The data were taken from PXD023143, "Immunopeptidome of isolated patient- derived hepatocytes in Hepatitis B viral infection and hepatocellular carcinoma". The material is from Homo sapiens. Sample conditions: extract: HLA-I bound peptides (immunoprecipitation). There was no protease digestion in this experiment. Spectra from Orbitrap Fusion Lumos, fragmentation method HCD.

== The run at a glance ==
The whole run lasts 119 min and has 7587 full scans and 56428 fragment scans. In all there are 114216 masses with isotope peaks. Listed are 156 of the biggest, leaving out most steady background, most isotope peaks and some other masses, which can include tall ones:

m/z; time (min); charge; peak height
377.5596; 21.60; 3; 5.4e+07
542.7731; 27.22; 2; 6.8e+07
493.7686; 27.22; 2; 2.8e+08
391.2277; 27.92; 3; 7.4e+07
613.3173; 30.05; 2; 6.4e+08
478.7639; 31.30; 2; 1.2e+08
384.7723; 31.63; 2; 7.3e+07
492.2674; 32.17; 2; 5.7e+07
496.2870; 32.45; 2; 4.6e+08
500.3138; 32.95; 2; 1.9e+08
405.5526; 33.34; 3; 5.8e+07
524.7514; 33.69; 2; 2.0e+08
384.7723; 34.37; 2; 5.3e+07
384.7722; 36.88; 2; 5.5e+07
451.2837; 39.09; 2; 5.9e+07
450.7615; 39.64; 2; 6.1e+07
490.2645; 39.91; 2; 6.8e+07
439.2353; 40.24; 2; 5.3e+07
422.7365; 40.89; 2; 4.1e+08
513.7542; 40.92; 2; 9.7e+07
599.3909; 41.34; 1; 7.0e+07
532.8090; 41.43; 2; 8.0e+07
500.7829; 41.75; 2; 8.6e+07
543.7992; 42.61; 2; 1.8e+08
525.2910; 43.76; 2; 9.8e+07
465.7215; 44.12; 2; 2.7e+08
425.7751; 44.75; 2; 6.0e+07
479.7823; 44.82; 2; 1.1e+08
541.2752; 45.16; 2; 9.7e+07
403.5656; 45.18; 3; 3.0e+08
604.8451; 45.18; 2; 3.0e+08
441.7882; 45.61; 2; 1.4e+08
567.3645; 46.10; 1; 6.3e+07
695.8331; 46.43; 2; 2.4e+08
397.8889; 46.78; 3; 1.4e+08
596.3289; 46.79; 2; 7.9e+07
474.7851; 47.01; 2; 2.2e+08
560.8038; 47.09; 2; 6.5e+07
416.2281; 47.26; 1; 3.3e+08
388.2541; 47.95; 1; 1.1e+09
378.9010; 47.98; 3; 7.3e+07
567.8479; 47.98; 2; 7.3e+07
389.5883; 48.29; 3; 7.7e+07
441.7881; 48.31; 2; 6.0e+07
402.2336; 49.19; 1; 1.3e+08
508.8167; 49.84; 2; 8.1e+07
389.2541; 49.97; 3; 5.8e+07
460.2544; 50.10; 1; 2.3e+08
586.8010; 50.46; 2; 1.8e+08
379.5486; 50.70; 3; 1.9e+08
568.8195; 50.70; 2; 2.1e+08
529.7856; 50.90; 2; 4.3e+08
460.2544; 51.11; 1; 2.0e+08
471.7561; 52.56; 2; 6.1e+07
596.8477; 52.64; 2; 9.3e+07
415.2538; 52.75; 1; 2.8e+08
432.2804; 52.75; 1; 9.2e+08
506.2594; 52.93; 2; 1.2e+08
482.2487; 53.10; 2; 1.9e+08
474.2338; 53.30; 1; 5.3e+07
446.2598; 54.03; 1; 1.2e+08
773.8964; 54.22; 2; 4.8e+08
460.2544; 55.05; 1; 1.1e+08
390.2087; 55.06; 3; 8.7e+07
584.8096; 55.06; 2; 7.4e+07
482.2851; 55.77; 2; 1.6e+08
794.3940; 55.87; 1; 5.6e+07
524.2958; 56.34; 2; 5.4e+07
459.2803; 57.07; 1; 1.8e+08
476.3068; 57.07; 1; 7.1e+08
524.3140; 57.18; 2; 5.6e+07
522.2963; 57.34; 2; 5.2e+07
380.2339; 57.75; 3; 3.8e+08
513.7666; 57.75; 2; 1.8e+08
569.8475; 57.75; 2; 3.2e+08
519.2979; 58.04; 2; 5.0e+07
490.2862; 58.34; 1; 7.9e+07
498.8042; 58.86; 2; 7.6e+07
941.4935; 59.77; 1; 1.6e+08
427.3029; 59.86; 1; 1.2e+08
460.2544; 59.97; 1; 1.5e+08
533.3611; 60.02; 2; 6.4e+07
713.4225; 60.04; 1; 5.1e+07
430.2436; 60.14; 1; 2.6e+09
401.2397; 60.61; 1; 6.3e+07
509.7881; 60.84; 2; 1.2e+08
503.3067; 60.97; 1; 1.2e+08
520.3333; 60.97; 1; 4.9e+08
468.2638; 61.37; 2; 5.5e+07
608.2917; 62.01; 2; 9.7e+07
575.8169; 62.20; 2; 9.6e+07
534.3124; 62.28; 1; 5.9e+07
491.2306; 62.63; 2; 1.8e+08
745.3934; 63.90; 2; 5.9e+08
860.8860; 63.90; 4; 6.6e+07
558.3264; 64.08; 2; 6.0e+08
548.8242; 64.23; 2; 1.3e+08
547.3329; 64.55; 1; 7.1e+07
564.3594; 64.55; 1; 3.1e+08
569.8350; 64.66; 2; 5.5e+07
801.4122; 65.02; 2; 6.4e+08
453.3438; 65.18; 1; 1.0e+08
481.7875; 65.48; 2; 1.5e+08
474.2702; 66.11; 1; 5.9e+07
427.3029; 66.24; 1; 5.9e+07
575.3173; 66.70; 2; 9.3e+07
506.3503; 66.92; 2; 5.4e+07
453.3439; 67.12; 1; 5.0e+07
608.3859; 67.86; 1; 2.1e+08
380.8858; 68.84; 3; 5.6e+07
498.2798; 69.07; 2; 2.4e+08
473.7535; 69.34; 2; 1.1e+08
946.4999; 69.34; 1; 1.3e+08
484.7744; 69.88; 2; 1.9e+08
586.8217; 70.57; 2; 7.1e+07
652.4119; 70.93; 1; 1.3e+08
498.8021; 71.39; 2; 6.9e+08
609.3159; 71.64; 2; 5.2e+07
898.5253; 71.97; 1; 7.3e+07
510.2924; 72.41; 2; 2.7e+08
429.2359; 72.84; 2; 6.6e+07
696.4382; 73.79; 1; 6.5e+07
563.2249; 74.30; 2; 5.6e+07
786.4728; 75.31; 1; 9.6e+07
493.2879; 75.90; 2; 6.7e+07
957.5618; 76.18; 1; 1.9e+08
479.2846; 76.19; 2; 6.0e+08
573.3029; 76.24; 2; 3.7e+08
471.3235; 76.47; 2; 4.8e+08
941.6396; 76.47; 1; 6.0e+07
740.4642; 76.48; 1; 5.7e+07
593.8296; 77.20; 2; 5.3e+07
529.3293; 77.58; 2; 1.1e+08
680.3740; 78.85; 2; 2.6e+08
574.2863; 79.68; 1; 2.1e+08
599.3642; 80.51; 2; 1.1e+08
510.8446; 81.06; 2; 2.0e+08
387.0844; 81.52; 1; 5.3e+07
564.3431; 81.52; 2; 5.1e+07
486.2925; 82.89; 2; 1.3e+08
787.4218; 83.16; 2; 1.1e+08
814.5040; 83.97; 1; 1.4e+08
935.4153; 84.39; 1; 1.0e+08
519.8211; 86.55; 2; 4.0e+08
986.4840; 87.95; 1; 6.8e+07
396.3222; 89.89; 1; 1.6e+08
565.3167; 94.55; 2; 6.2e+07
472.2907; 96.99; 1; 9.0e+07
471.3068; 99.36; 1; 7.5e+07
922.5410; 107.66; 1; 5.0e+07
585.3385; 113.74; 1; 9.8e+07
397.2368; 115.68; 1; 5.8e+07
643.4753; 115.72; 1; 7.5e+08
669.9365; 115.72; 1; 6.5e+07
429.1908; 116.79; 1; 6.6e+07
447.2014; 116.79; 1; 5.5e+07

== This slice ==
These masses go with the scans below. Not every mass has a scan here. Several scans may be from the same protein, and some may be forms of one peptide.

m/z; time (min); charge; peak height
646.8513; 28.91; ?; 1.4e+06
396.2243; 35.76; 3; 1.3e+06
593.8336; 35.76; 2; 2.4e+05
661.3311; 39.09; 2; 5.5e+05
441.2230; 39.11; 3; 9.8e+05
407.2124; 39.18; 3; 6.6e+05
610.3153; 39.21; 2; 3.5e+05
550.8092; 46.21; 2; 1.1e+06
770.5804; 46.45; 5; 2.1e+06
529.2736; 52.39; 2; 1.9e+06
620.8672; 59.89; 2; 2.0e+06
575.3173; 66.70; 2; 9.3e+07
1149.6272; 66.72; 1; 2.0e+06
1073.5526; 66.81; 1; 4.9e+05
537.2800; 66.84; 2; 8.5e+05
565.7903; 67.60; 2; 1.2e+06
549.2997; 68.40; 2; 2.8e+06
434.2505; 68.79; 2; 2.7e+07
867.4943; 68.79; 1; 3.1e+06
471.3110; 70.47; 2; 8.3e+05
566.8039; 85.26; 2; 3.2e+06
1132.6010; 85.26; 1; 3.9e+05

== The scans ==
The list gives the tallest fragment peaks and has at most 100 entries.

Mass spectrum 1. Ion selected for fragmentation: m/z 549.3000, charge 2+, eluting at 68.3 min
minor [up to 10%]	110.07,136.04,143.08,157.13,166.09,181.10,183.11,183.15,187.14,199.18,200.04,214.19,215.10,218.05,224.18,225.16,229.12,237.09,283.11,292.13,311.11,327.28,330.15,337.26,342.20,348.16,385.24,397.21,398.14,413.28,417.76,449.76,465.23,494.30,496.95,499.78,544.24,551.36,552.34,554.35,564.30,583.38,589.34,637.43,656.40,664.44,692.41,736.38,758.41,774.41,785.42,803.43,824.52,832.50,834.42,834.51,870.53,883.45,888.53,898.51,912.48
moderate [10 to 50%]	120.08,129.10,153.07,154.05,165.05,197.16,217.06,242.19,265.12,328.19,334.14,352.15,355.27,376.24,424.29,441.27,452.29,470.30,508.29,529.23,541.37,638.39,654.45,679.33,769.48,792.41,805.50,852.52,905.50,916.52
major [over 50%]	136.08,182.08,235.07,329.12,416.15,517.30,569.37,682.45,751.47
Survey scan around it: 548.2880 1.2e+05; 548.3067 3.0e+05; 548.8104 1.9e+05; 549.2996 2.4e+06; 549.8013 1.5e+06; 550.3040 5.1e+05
Proposed sequence: KLIDVISM[Oxidation]Y
How sure: almost certain, 99%
Fragment assignments:
y(1)	182.08
y(2)	329.12
y(3)	416.15
y(4)	529.23
b(2)	242.19
b(3)	355.27
b(4)	470.30
b(5)	569.37
b(6)	682.45
b(7)	769.48
b(7)²⁺	385.24
b(8)	916.52
y(2)-CH4SO	265.12
y(2)-H2O	311.11
y(3)-CH4SO	352.15
y(3)-H2O	398.14
y(4)-CH4SO	465.23
y(5)-CH4SO	564.30
y(6)-CH4SO	679.33
y(7)-CH4SO	792.41
y(8)-CH4SO	905.50
b(2)-H2O	224.18
b(2)-NH3	225.16
b(3)-H2O	337.26
b(4)-H2O	452.29
b(5)-H2O	551.36
b(5)-NH3	552.34
b(6)-H2O	664.44
b(7)-H2O	751.47
b(7)-H2O²⁺	376.24
b(8)-CH4SO	852.52
b(8)-H2O	898.51
b(8)-H2O²⁺	449.76
a(2)	214.19
a(3)	327.28
a(5)	541.37
a(6)	654.45
a(8)	888.53
parent-CH4SO²⁺	517.30
int. DV	215.10
int. SM[Oxidation]-H2O	217.06
int. ID	229.12
int. SM[Oxidation]	235.07
int. IDV	328.19
int. ISM[Oxidation]-H2O	330.15
int. LID	342.20
int. ISM[Oxidation]	348.16
int. LIDV	441.27
imm. Y	136.08

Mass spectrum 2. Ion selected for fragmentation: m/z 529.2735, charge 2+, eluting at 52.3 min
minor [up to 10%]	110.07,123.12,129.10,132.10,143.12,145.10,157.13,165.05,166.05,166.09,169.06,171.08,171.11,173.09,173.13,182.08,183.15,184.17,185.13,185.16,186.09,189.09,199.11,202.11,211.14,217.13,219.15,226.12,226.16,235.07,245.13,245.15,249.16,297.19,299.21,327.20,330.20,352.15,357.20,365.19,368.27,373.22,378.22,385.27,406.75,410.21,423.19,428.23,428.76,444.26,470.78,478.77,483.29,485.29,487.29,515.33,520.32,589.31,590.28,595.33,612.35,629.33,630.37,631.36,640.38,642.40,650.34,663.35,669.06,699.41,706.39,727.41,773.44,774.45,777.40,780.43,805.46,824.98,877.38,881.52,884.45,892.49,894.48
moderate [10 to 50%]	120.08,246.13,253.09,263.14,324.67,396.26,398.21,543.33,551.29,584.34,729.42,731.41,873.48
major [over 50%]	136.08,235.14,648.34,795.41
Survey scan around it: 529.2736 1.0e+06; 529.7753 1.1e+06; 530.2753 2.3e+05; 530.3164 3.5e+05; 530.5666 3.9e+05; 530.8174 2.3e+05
Proposed sequence: YVFPKAVSM[Oxidation]
How sure: almost certain, 99%
Fragment assignments:
y(1)	166.05
y(2)	253.09
y(3)	352.15
y(4)	423.19
y(5)	551.29
y(6)	648.34
y(6)²⁺	324.67
y(7)	795.41
y(7)²⁺	398.21
y(8)	894.48
b(2)	263.14
b(3)	410.21
b(6)	706.39
b(7)	805.46
b(8)	892.49
y(2)-CH4SO	189.09
y(2)-H2O	235.07
y(5)-CH4SO	487.29
y(6)-CH4SO	584.34
y(7)-CH4SO	731.41
y(7)-H2O	777.40
b(2)-H2O	245.13
a(2)	235.14
int. AV-CO	143.12
int. AV	171.11
int. PK	226.16
int. PKA	297.19
int. KAV	299.21
int. FPK	373.22
int. PKAV	396.26
int. FPKA	444.26
int. PKAVS	483.29
imm. F	120.08
imm. Y	136.08

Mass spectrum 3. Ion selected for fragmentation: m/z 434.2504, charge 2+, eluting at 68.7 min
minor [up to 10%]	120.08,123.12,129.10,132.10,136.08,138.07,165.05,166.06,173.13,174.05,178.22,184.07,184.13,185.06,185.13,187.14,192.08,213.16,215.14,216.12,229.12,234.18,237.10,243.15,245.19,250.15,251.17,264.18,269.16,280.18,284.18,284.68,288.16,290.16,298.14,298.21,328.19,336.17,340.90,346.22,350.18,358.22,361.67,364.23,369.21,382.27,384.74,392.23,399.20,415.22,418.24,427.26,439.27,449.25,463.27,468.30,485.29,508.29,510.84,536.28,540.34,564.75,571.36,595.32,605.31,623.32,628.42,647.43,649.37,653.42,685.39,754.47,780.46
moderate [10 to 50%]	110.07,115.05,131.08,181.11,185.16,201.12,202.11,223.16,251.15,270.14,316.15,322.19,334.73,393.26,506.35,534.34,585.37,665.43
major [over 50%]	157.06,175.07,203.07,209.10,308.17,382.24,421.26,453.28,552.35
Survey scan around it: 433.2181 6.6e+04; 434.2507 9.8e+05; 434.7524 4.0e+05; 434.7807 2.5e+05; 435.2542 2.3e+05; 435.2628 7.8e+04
Proposed sequence: SDIVAHLL
How sure: almost certain, 99%
Fragment assignments:
y(1)	132.10
y(2)	245.19
y(3)	382.24
y(4)	453.28
y(5)	552.35
y(6)	665.43
y(7)	780.46
b(2)	203.07
b(3)	316.15
b(4)	415.22
b(6)	623.32
y(3)-H2O	364.23
b(2)-H2O	185.06
b(3)-H2O	298.14
b(6)-H2O	605.31
a(2)	175.07
a(3)	288.16
a(6)	595.32
int. VAH	308.17
int. AHL	322.19
int. DIV	328.19
int. IVAH	421.26
imm. H	110.07

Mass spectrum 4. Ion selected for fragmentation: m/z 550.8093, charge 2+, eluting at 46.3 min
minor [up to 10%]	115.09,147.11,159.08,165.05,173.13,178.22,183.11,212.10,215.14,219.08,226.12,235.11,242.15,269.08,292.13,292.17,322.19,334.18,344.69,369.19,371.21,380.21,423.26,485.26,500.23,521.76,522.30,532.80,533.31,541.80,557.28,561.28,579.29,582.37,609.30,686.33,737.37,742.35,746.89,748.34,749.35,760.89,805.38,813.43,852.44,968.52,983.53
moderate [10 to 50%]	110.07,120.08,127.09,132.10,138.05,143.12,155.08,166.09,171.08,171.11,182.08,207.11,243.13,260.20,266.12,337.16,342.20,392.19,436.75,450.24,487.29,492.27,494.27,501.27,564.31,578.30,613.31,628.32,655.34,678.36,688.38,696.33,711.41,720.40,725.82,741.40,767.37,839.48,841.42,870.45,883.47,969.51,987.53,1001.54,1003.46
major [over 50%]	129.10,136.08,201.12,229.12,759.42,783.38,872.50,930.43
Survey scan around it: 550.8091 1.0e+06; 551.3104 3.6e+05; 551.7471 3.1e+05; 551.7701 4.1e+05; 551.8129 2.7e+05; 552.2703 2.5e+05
Proposed sequence: VELAHQYKL
How sure: almost certain, 99%
Fragment assignments:
y(1)	132.10
y(2)	260.20
y(3)	423.26
y(5)	688.38
y(5)²⁺	344.69
y(6)	759.42
y(6)²⁺	380.21
y(7)	872.50
y(7)²⁺	436.75
y(8)	1001.54
y(8)²⁺	501.27
b(2)	229.12
b(3)	342.20
b(6)	678.36
b(7)	841.42
b(8)	969.51
b(8)²⁺	485.26
y(4)-H2O	533.31
y(8)-H2O	983.53
y(8)-H2O²⁺	492.27
a(2)	201.12
a(7)	813.43
parent-H2O²⁺	541.80
int. LAH	322.19
int. AHQ	337.16
int. LAHQ	450.24
int. AHQY	500.23
int. HQYK	557.28
imm. H	110.07
imm. Y	136.08

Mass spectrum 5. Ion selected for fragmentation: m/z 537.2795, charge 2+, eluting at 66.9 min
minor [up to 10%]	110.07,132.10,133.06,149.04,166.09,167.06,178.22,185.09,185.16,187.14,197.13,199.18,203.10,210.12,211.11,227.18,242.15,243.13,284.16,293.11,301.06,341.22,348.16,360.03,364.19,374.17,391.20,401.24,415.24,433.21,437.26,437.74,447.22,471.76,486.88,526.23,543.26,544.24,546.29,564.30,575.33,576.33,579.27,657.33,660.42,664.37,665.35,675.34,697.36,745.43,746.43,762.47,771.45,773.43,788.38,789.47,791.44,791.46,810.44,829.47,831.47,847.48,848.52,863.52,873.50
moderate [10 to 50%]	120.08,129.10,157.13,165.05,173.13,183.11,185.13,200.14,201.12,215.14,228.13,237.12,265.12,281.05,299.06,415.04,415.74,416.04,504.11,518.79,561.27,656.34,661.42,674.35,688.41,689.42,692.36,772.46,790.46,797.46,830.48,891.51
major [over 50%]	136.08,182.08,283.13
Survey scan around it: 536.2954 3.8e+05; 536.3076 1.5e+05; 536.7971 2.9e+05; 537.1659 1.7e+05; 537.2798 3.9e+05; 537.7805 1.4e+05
Proposed sequence: QVYSTLVTY
How sure: almost certain, 99%
Fragment assignments:
y(1)	182.08
y(2)	283.13
b(2)	228.13
b(3)	391.20
b(5)	579.27
b(6)	692.36
y(2)-H2O	265.12
y(3)-H2O	364.19
y(6)-H2O	665.35
b(2)-H2O	210.12
b(2)-NH3	211.11
b(3)-NH3	374.17
b(5)-H2O	561.27
b(6)-H2O	674.35
a(2)	200.14
a(6)	664.37
int. STLV	401.24
imm. Y	136.08

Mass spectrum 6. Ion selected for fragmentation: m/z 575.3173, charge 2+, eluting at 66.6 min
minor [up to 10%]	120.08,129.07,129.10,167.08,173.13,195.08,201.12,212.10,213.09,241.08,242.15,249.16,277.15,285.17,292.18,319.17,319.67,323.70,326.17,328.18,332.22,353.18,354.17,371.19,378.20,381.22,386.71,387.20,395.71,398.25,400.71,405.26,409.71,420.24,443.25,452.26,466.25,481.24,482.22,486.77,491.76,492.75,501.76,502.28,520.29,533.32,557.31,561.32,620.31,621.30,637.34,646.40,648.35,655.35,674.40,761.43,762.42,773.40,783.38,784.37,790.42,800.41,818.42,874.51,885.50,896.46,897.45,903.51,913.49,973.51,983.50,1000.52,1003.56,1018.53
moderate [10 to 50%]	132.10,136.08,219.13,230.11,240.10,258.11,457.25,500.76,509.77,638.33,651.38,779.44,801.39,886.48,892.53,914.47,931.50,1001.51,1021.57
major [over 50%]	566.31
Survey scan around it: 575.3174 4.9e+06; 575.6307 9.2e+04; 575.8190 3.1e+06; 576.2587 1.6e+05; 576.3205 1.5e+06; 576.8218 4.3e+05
Proposed sequence: QELQRYLSL
How sure: almost certain, 99%
Fragment assignments:
y(1)	132.10
y(2)	219.13
y(3)	332.22
y(5)	651.38
y(6)	779.44
y(7)	892.53
y(8)	1021.57
b(2)	258.11
b(3)	371.19
b(5)	655.35
b(5)²⁺	328.18
b(6)	818.42
b(6)²⁺	409.71
b(7)	931.50
b(7)²⁺	466.25
b(8)	1018.53
b(8)²⁺	509.77
y(2)-H2O	201.12
y(6)-H2O	761.43
y(6)-H2O²⁺	381.22
y(7)-H2O	874.51
y(8)-H2O	1003.56
y(8)-H2O²⁺	502.28
b(2)-H2O	240.10
b(2)-NH3	241.08
b(3)-H2O	353.18
b(3)-NH3	354.17
b(4)-H2O	481.24
b(4)-NH3	482.22
b(5)-H2O	637.34
b(5)-NH3	638.33
b(5)-H2O²⁺	319.17
b(5)-NH3²⁺	319.67
b(6)-H2O	800.41
b(6)-NH3	801.39
b(6)-H2O²⁺	400.71
b(7)-H2O	913.49
b(7)-NH3	914.47
b(7)-H2O²⁺	457.25
b(8)-H2O	1000.52
b(8)-NH3	1001.51
b(8)-H2O²⁺	500.76
a(2)	230.11
a(6)	790.42
a(7)	903.51
parent-H2O²⁺	566.31
int. LQ	242.15
int. YL-CO	249.16
int. YL	277.15
int. QR	285.17
int. LQR	398.25
int. RYLS	520.29
int. LQRY	561.32
imm. Y	136.08

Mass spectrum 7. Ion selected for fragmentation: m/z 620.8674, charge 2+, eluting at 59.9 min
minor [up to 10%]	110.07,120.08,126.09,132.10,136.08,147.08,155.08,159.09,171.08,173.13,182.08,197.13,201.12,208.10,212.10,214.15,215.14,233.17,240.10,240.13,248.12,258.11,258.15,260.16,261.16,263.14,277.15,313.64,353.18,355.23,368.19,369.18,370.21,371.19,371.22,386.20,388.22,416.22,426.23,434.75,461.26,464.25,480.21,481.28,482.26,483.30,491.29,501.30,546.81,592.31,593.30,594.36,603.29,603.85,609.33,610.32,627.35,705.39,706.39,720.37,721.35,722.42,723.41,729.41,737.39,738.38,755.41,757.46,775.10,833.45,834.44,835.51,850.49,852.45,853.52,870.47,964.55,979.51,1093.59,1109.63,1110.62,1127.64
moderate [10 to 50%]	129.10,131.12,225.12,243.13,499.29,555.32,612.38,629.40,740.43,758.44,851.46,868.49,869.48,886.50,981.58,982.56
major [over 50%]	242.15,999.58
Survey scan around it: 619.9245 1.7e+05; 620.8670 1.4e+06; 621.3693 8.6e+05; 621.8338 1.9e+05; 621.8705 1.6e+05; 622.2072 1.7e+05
Proposed sequence: IQIQEKLQQL
How sure: almost certain, 99%
Fragment assignments:
y(1)	132.10
y(2)	260.16
y(3)	388.22
y(4)	501.30
y(5)	629.40
y(6)	758.44
y(7)	886.50
y(8)	999.58
y(9)	1127.64
b(2)	242.15
b(3)	355.23
b(4)	483.30
b(6)	740.43
b(7)	853.52
b(8)	981.58
b(8)²⁺	491.29
b(9)	1109.63
b(9)²⁺	555.32
y(2)-NH3	243.13
y(3)-H2O	370.21
y(3)-NH3	371.19
y(5)-NH3	612.38
y(7)-H2O	868.49
y(7)-NH3	869.48
y(7)-H2O²⁺	434.75
y(8)-NH3	982.56
y(9)-NH3	1110.62
b(2)-NH3	225.12
b(6)-H2O	722.42
b(6)-NH3	723.41
b(7)-H2O	835.51
b(8)-NH3	964.55
b(9)-NH3²⁺	546.81
a(2)	214.15
int. QE-H2O	240.10
int. EK-H2O	240.13
int. QE	258.11
int. EK	258.15
int. QEK-H2O	368.19
int. QEK	386.20
int. IQEK	499.29

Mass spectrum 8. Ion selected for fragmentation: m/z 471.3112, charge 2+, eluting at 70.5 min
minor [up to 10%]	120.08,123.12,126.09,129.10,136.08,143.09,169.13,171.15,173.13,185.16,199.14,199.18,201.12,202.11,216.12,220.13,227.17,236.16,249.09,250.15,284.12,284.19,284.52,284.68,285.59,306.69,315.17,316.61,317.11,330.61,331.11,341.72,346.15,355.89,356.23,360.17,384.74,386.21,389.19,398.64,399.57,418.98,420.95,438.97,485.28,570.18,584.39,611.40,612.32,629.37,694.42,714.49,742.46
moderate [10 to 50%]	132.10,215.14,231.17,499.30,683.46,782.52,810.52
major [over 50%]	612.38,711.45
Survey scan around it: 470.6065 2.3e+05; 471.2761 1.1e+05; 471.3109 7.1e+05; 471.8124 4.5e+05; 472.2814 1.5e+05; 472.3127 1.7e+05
Proposed sequence: RQTIIVVL
How sure: almost certain, 99%
Fragment assignments:
y(1)	132.10
y(2)	231.17
b(3)	386.21
b(4)	499.30
b(4)²⁺	250.15
b(5)	612.38
b(5)²⁺	306.69
b(6)	711.45
b(6)²⁺	356.23
b(7)	810.52
b(6)-NH3	694.42
a(5)	584.39
a(6)	683.46
a(7)	782.52
int. VV-CO	171.15
int. VV	199.14
int. II-CO	199.18
int. TI	215.14
int. II	227.17

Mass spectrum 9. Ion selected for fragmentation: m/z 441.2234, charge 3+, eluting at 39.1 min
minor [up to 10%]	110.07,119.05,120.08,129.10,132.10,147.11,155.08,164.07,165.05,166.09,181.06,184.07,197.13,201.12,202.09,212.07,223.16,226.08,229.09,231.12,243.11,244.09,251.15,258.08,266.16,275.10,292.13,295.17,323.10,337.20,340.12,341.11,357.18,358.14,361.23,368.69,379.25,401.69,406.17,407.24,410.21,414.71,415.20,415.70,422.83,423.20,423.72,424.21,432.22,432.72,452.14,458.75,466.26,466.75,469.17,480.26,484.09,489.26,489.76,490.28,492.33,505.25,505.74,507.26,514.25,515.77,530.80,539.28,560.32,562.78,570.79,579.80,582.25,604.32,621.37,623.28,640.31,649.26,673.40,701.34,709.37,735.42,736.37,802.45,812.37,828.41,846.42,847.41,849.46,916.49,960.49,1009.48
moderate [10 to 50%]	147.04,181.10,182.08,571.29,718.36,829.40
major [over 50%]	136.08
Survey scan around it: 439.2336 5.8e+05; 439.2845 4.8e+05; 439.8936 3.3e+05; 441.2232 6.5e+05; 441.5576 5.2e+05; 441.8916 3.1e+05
Proposed sequence: YQNNEIKHIY
How sure: almost certain, 99%
Fragment assignments:
y(1)	182.08
y(2)	295.17
y(3)	432.22
y(4)	560.32
y(5)	673.40
y(5)²⁺	337.20
y(6)	802.45
y(7)	916.49
y(7)²⁺	458.75
y(8)²⁺	515.77
y(9)²⁺	579.80
b(2)	292.13
b(3)	406.17
b(5)	649.26
b(8)²⁺	514.25
b(9)²⁺	570.79
y(1)-H2O	164.07
y(8)-NH3²⁺	507.26
y(9)-NH3²⁺	571.29
b(2)-NH3	275.10
b(8)-H2O	1009.48
b(8)-H2O²⁺	505.25
int. HI-CO	223.16
int. NE-H2O	226.08
int. NN	229.09
int. QN	243.11
int. NE	244.09
int. HI	251.15
int. KH	266.16
int. NNE-H2O	340.12
int. NEI	357.18
int. NNE	358.14
int. IKH	379.25
int. IKHI	492.33
imm. H	110.07
imm. Y	136.08
b(8)-H2O²⁺ M+1	505.74

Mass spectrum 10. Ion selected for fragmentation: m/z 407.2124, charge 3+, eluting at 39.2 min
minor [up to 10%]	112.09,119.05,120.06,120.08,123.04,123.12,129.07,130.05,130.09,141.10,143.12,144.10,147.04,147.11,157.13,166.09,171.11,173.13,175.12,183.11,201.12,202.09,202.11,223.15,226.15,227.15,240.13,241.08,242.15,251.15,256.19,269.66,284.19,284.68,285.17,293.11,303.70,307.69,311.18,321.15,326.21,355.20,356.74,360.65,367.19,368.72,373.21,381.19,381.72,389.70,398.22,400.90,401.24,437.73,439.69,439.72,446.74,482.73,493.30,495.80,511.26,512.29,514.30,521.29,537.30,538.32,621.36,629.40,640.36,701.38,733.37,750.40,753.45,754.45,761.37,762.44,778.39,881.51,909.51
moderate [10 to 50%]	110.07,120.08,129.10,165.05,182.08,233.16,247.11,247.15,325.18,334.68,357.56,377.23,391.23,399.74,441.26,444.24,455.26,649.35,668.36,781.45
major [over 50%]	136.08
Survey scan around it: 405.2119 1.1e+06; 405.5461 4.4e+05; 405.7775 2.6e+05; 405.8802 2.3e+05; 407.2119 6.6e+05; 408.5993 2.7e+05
Proposed sequence: FLHRNIQEY
How sure: almost certain, 99%
Fragment assignments:
y(1)	182.08
b(3)	398.22
b(5)	668.36
b(5)²⁺	334.68
b(6)	781.45
b(6)²⁺	391.23
b(7)	909.51
b(7)²⁺	455.26
y(2)-H2O	293.11
b(7)-NH3²⁺	446.74
b(8)-NH3²⁺	511.26
a(2)	233.16
a(5)	640.36
a(6)	753.45
a(7)	881.51
int. RNIQ	512.29
int. LHRN	521.29
imm. H	110.07
imm. R-NH3	112.09
imm. F	120.08
imm. Y	136.08

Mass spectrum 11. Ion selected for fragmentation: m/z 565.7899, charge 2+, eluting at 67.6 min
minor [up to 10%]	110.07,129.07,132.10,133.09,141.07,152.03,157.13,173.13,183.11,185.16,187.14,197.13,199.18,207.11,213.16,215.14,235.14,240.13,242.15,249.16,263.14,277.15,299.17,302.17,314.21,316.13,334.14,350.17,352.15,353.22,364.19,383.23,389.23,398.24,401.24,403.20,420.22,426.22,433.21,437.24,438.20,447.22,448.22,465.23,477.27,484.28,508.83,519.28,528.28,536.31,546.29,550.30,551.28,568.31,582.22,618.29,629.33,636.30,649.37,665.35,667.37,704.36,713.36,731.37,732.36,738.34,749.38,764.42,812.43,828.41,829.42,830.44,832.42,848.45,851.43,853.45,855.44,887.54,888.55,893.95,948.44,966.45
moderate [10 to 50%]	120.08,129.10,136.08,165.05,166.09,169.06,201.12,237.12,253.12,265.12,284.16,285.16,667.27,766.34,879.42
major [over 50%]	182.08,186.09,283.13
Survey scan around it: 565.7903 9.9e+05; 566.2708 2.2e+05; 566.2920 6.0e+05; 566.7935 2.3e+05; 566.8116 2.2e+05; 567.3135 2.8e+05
Relative to scan 5, this peptide measures about 57.02 Da heavier. Recurring here: that scan's y(1) and y(2). Shifted by that mass: that scan's b(2) to 285.16 (b(3) here), b(3) to 448.22 (b(4) here), b(5) to 636.30 (b(6) here), b(6) to 749.38 (b(7) here).
Proposed sequence: GQVYSTLVTY
How sure: almost certain, 99%
Fragment assignments:
y(1)	182.08
y(2)	283.13
b(2)	186.09
b(3)	285.16
b(4)	448.22
b(6)	636.30
b(7)	749.38
b(8)	848.45
y(2)-H2O	265.12
y(3)-H2O	364.19
y(4)-H2O	477.27
y(6)-H2O	665.35
y(7)-H2O	828.41
b(2)-NH3	169.06
b(6)-H2O	618.29
b(7)-H2O	731.37
b(7)-NH3	732.36
b(8)-H2O	830.44
a(4)	420.22
int. VT-CO	173.13
int. VT-H2O	183.11
int. LV-CO	185.16
int. TL-CO	187.14
int. TL-H2O	197.13
int. VT	201.12
int. LV	213.16
int. TL	215.14
int. VY-CO	235.14
int. VY	263.14
int. STL-H2O	284.16
int. STL	302.17
int. TLV	314.21
int. YST-H2O	334.14
int. VYS	350.17
int. YST	352.15
int. STLV	401.24
int. YSTL	465.23
imm. Y	136.08
y(7)-H2O M+1	829.42

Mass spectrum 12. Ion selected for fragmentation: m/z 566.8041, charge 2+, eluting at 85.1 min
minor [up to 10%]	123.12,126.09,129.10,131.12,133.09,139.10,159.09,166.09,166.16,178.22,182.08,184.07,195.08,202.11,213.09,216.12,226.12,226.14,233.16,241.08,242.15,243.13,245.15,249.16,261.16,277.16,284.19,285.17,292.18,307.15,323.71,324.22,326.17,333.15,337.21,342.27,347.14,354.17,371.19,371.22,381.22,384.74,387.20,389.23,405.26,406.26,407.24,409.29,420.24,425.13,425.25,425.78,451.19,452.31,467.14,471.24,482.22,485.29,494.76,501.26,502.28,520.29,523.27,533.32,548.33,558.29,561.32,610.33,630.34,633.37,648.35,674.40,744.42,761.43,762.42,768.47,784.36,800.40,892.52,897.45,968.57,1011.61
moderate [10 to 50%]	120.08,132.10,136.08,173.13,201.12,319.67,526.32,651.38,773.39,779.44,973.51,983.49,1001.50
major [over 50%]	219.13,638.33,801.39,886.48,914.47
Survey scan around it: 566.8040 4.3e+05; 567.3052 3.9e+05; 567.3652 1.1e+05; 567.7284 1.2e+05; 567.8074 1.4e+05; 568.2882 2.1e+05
Compared with scan 6, the neutral mass is about 17.03 Da lighter. Shared peaks include scan 6's y(1), y(2), y(5), y(6) and y(7). Moved by the same mass, divided by the ion's charge: scan 6's b(2) to 241.08, b(3) to 354.17, b(5) to 638.33, b(5)²⁺ to 319.67, b(6) to 801.39.
Proposed sequence: [Gln->pyro-Glu]-QELQRYLSL
How sure: almost certain, 99%
Fragment assignments:
y(1)	132.10
y(2)	219.13
y(5)	651.38
y(6)	779.44
y(7)	892.52
b(2)	241.08
b(3)	354.17
b(4)	482.22
b(5)	638.33
b(5)²⁺	319.67
b(6)	801.39
b(7)	914.47
b(8)	1001.50
b(8)²⁺	501.26
y(2)-H2O	201.12
y(5)-H2O	633.37
y(6)-H2O	761.43
y(6)-H2O²⁺	381.22
b(6)-NH3	784.36
b(7)-NH3	897.45
b(8)-H2O	983.49
a(2)	213.09
a(3)	326.17
a(5)	610.33
a(6)	773.39
a(7)	886.48
a(8)	973.51
parent-NH3²⁺	558.29
int. LQ	242.15
int. EL	243.13
int. YL-CO	249.16
int. YL	277.16
int. QR	285.17
int. ELQ	371.19
int. RYLS	520.29
int. LQRY	561.32
imm. Y	136.08

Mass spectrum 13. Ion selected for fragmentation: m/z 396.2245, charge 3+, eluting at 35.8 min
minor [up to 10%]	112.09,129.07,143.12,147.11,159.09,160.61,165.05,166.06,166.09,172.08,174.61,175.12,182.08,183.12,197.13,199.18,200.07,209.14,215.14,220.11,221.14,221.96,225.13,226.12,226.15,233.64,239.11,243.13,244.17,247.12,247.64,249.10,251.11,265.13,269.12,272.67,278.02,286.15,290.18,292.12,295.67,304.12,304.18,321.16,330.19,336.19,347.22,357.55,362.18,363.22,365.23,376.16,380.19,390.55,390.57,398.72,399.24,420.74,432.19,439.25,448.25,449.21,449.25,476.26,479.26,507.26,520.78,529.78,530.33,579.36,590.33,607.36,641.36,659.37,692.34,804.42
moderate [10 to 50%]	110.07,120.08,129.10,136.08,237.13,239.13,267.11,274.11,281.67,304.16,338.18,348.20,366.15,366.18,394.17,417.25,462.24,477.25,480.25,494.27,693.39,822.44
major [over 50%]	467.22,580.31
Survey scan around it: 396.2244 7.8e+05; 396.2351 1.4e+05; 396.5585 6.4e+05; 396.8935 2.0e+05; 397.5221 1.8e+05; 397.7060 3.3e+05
Proposed sequence: KVHELIERY
How sure: almost certain, 99%
Fragment assignments:
y(1)	182.08
y(2)	338.18
y(3)	467.22
y(4)	580.31
y(5)	693.39
y(6)	822.44
y(7)²⁺	480.25
y(8)²⁺	529.78
b(3)	365.23
b(3)²⁺	183.12
b(4)	494.27
b(4)²⁺	247.64
b(5)	607.36
b(5)²⁺	304.18
y(2)-NH3	321.16
y(3)-H2O	449.21
y(6)-H2O	804.42
y(8)-H2O²⁺	520.78
b(3)-H2O	347.22
b(3)-NH3	348.20
b(3)-NH3²⁺	174.61
b(4)-H2O	476.26
b(4)-NH3	477.25
b(4)-NH3²⁺	239.13
b(5)-NH3	590.33
b(5)-NH3²⁺	295.67
a(5)	579.36
parent-NH3³⁺	390.55
int. VH-CO	209.14
int. EL-CO	215.14
int. VH	237.13
int. HE-CO	239.11
int. EL	243.13
int. HE-H2O	249.10
int. HE	267.11
int. ER	286.15
int. HEL-H2O	362.18
int. VHE	366.18
int. HEL	380.19
int. IER	399.24
int. VHEL	479.26
imm. H	110.07
imm. R-NH3	112.09
imm. Y	136.08

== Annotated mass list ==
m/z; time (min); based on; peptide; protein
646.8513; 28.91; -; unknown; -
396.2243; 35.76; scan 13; KVHELIERY; APOB
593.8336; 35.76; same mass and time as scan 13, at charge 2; KVHELIERY; APOB
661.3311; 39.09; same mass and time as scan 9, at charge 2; YQNNEIKHIY; APOB
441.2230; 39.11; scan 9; YQNNEIKHIY; APOB
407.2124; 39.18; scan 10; FLHRNIQEY; APOB
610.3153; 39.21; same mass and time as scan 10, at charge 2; FLHRNIQEY; APOB
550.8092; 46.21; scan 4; VELAHQYKL; APOB
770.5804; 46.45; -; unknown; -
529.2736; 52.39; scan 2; YVFPKAVSM[Oxidation]; APOB
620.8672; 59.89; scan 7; IQIQEKLQQL; APOB
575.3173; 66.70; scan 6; QELQRYLSL; APOB
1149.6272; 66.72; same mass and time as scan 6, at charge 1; QELQRYLSL; APOB
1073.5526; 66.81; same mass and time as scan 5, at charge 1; QVYSTLVTY; APOB
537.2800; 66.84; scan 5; QVYSTLVTY; APOB
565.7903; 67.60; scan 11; GQVYSTLVTY; APOB
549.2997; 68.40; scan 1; KLIDVISM[Oxidation]Y; APOB
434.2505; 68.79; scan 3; SDIVAHLL; APOB
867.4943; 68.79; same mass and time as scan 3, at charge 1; SDIVAHLL; APOB
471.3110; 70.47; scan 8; RQTIIVVL; APOB
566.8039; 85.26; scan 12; [Gln->pyro-Glu]-QELQRYLSL; APOB
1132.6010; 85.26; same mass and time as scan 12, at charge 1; [Gln->pyro-Glu]-QELQRYLSL; APOB

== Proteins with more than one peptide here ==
- Scans 1, 2, 3, 4, 5, 6, 7, 8, 9, 10, 11, 12 and 13: 12 peptides of Apolipoprotein B-100 (APOB, P04114). These scans cover residues 1831-1840, 2085-2092, 2260-2269, 2340-2348, 2362-2370, 2530-2538, 2540-2549, 3272-3280, 3360-3367, 4261-4269 and 4443-4451 of its 4563 residues.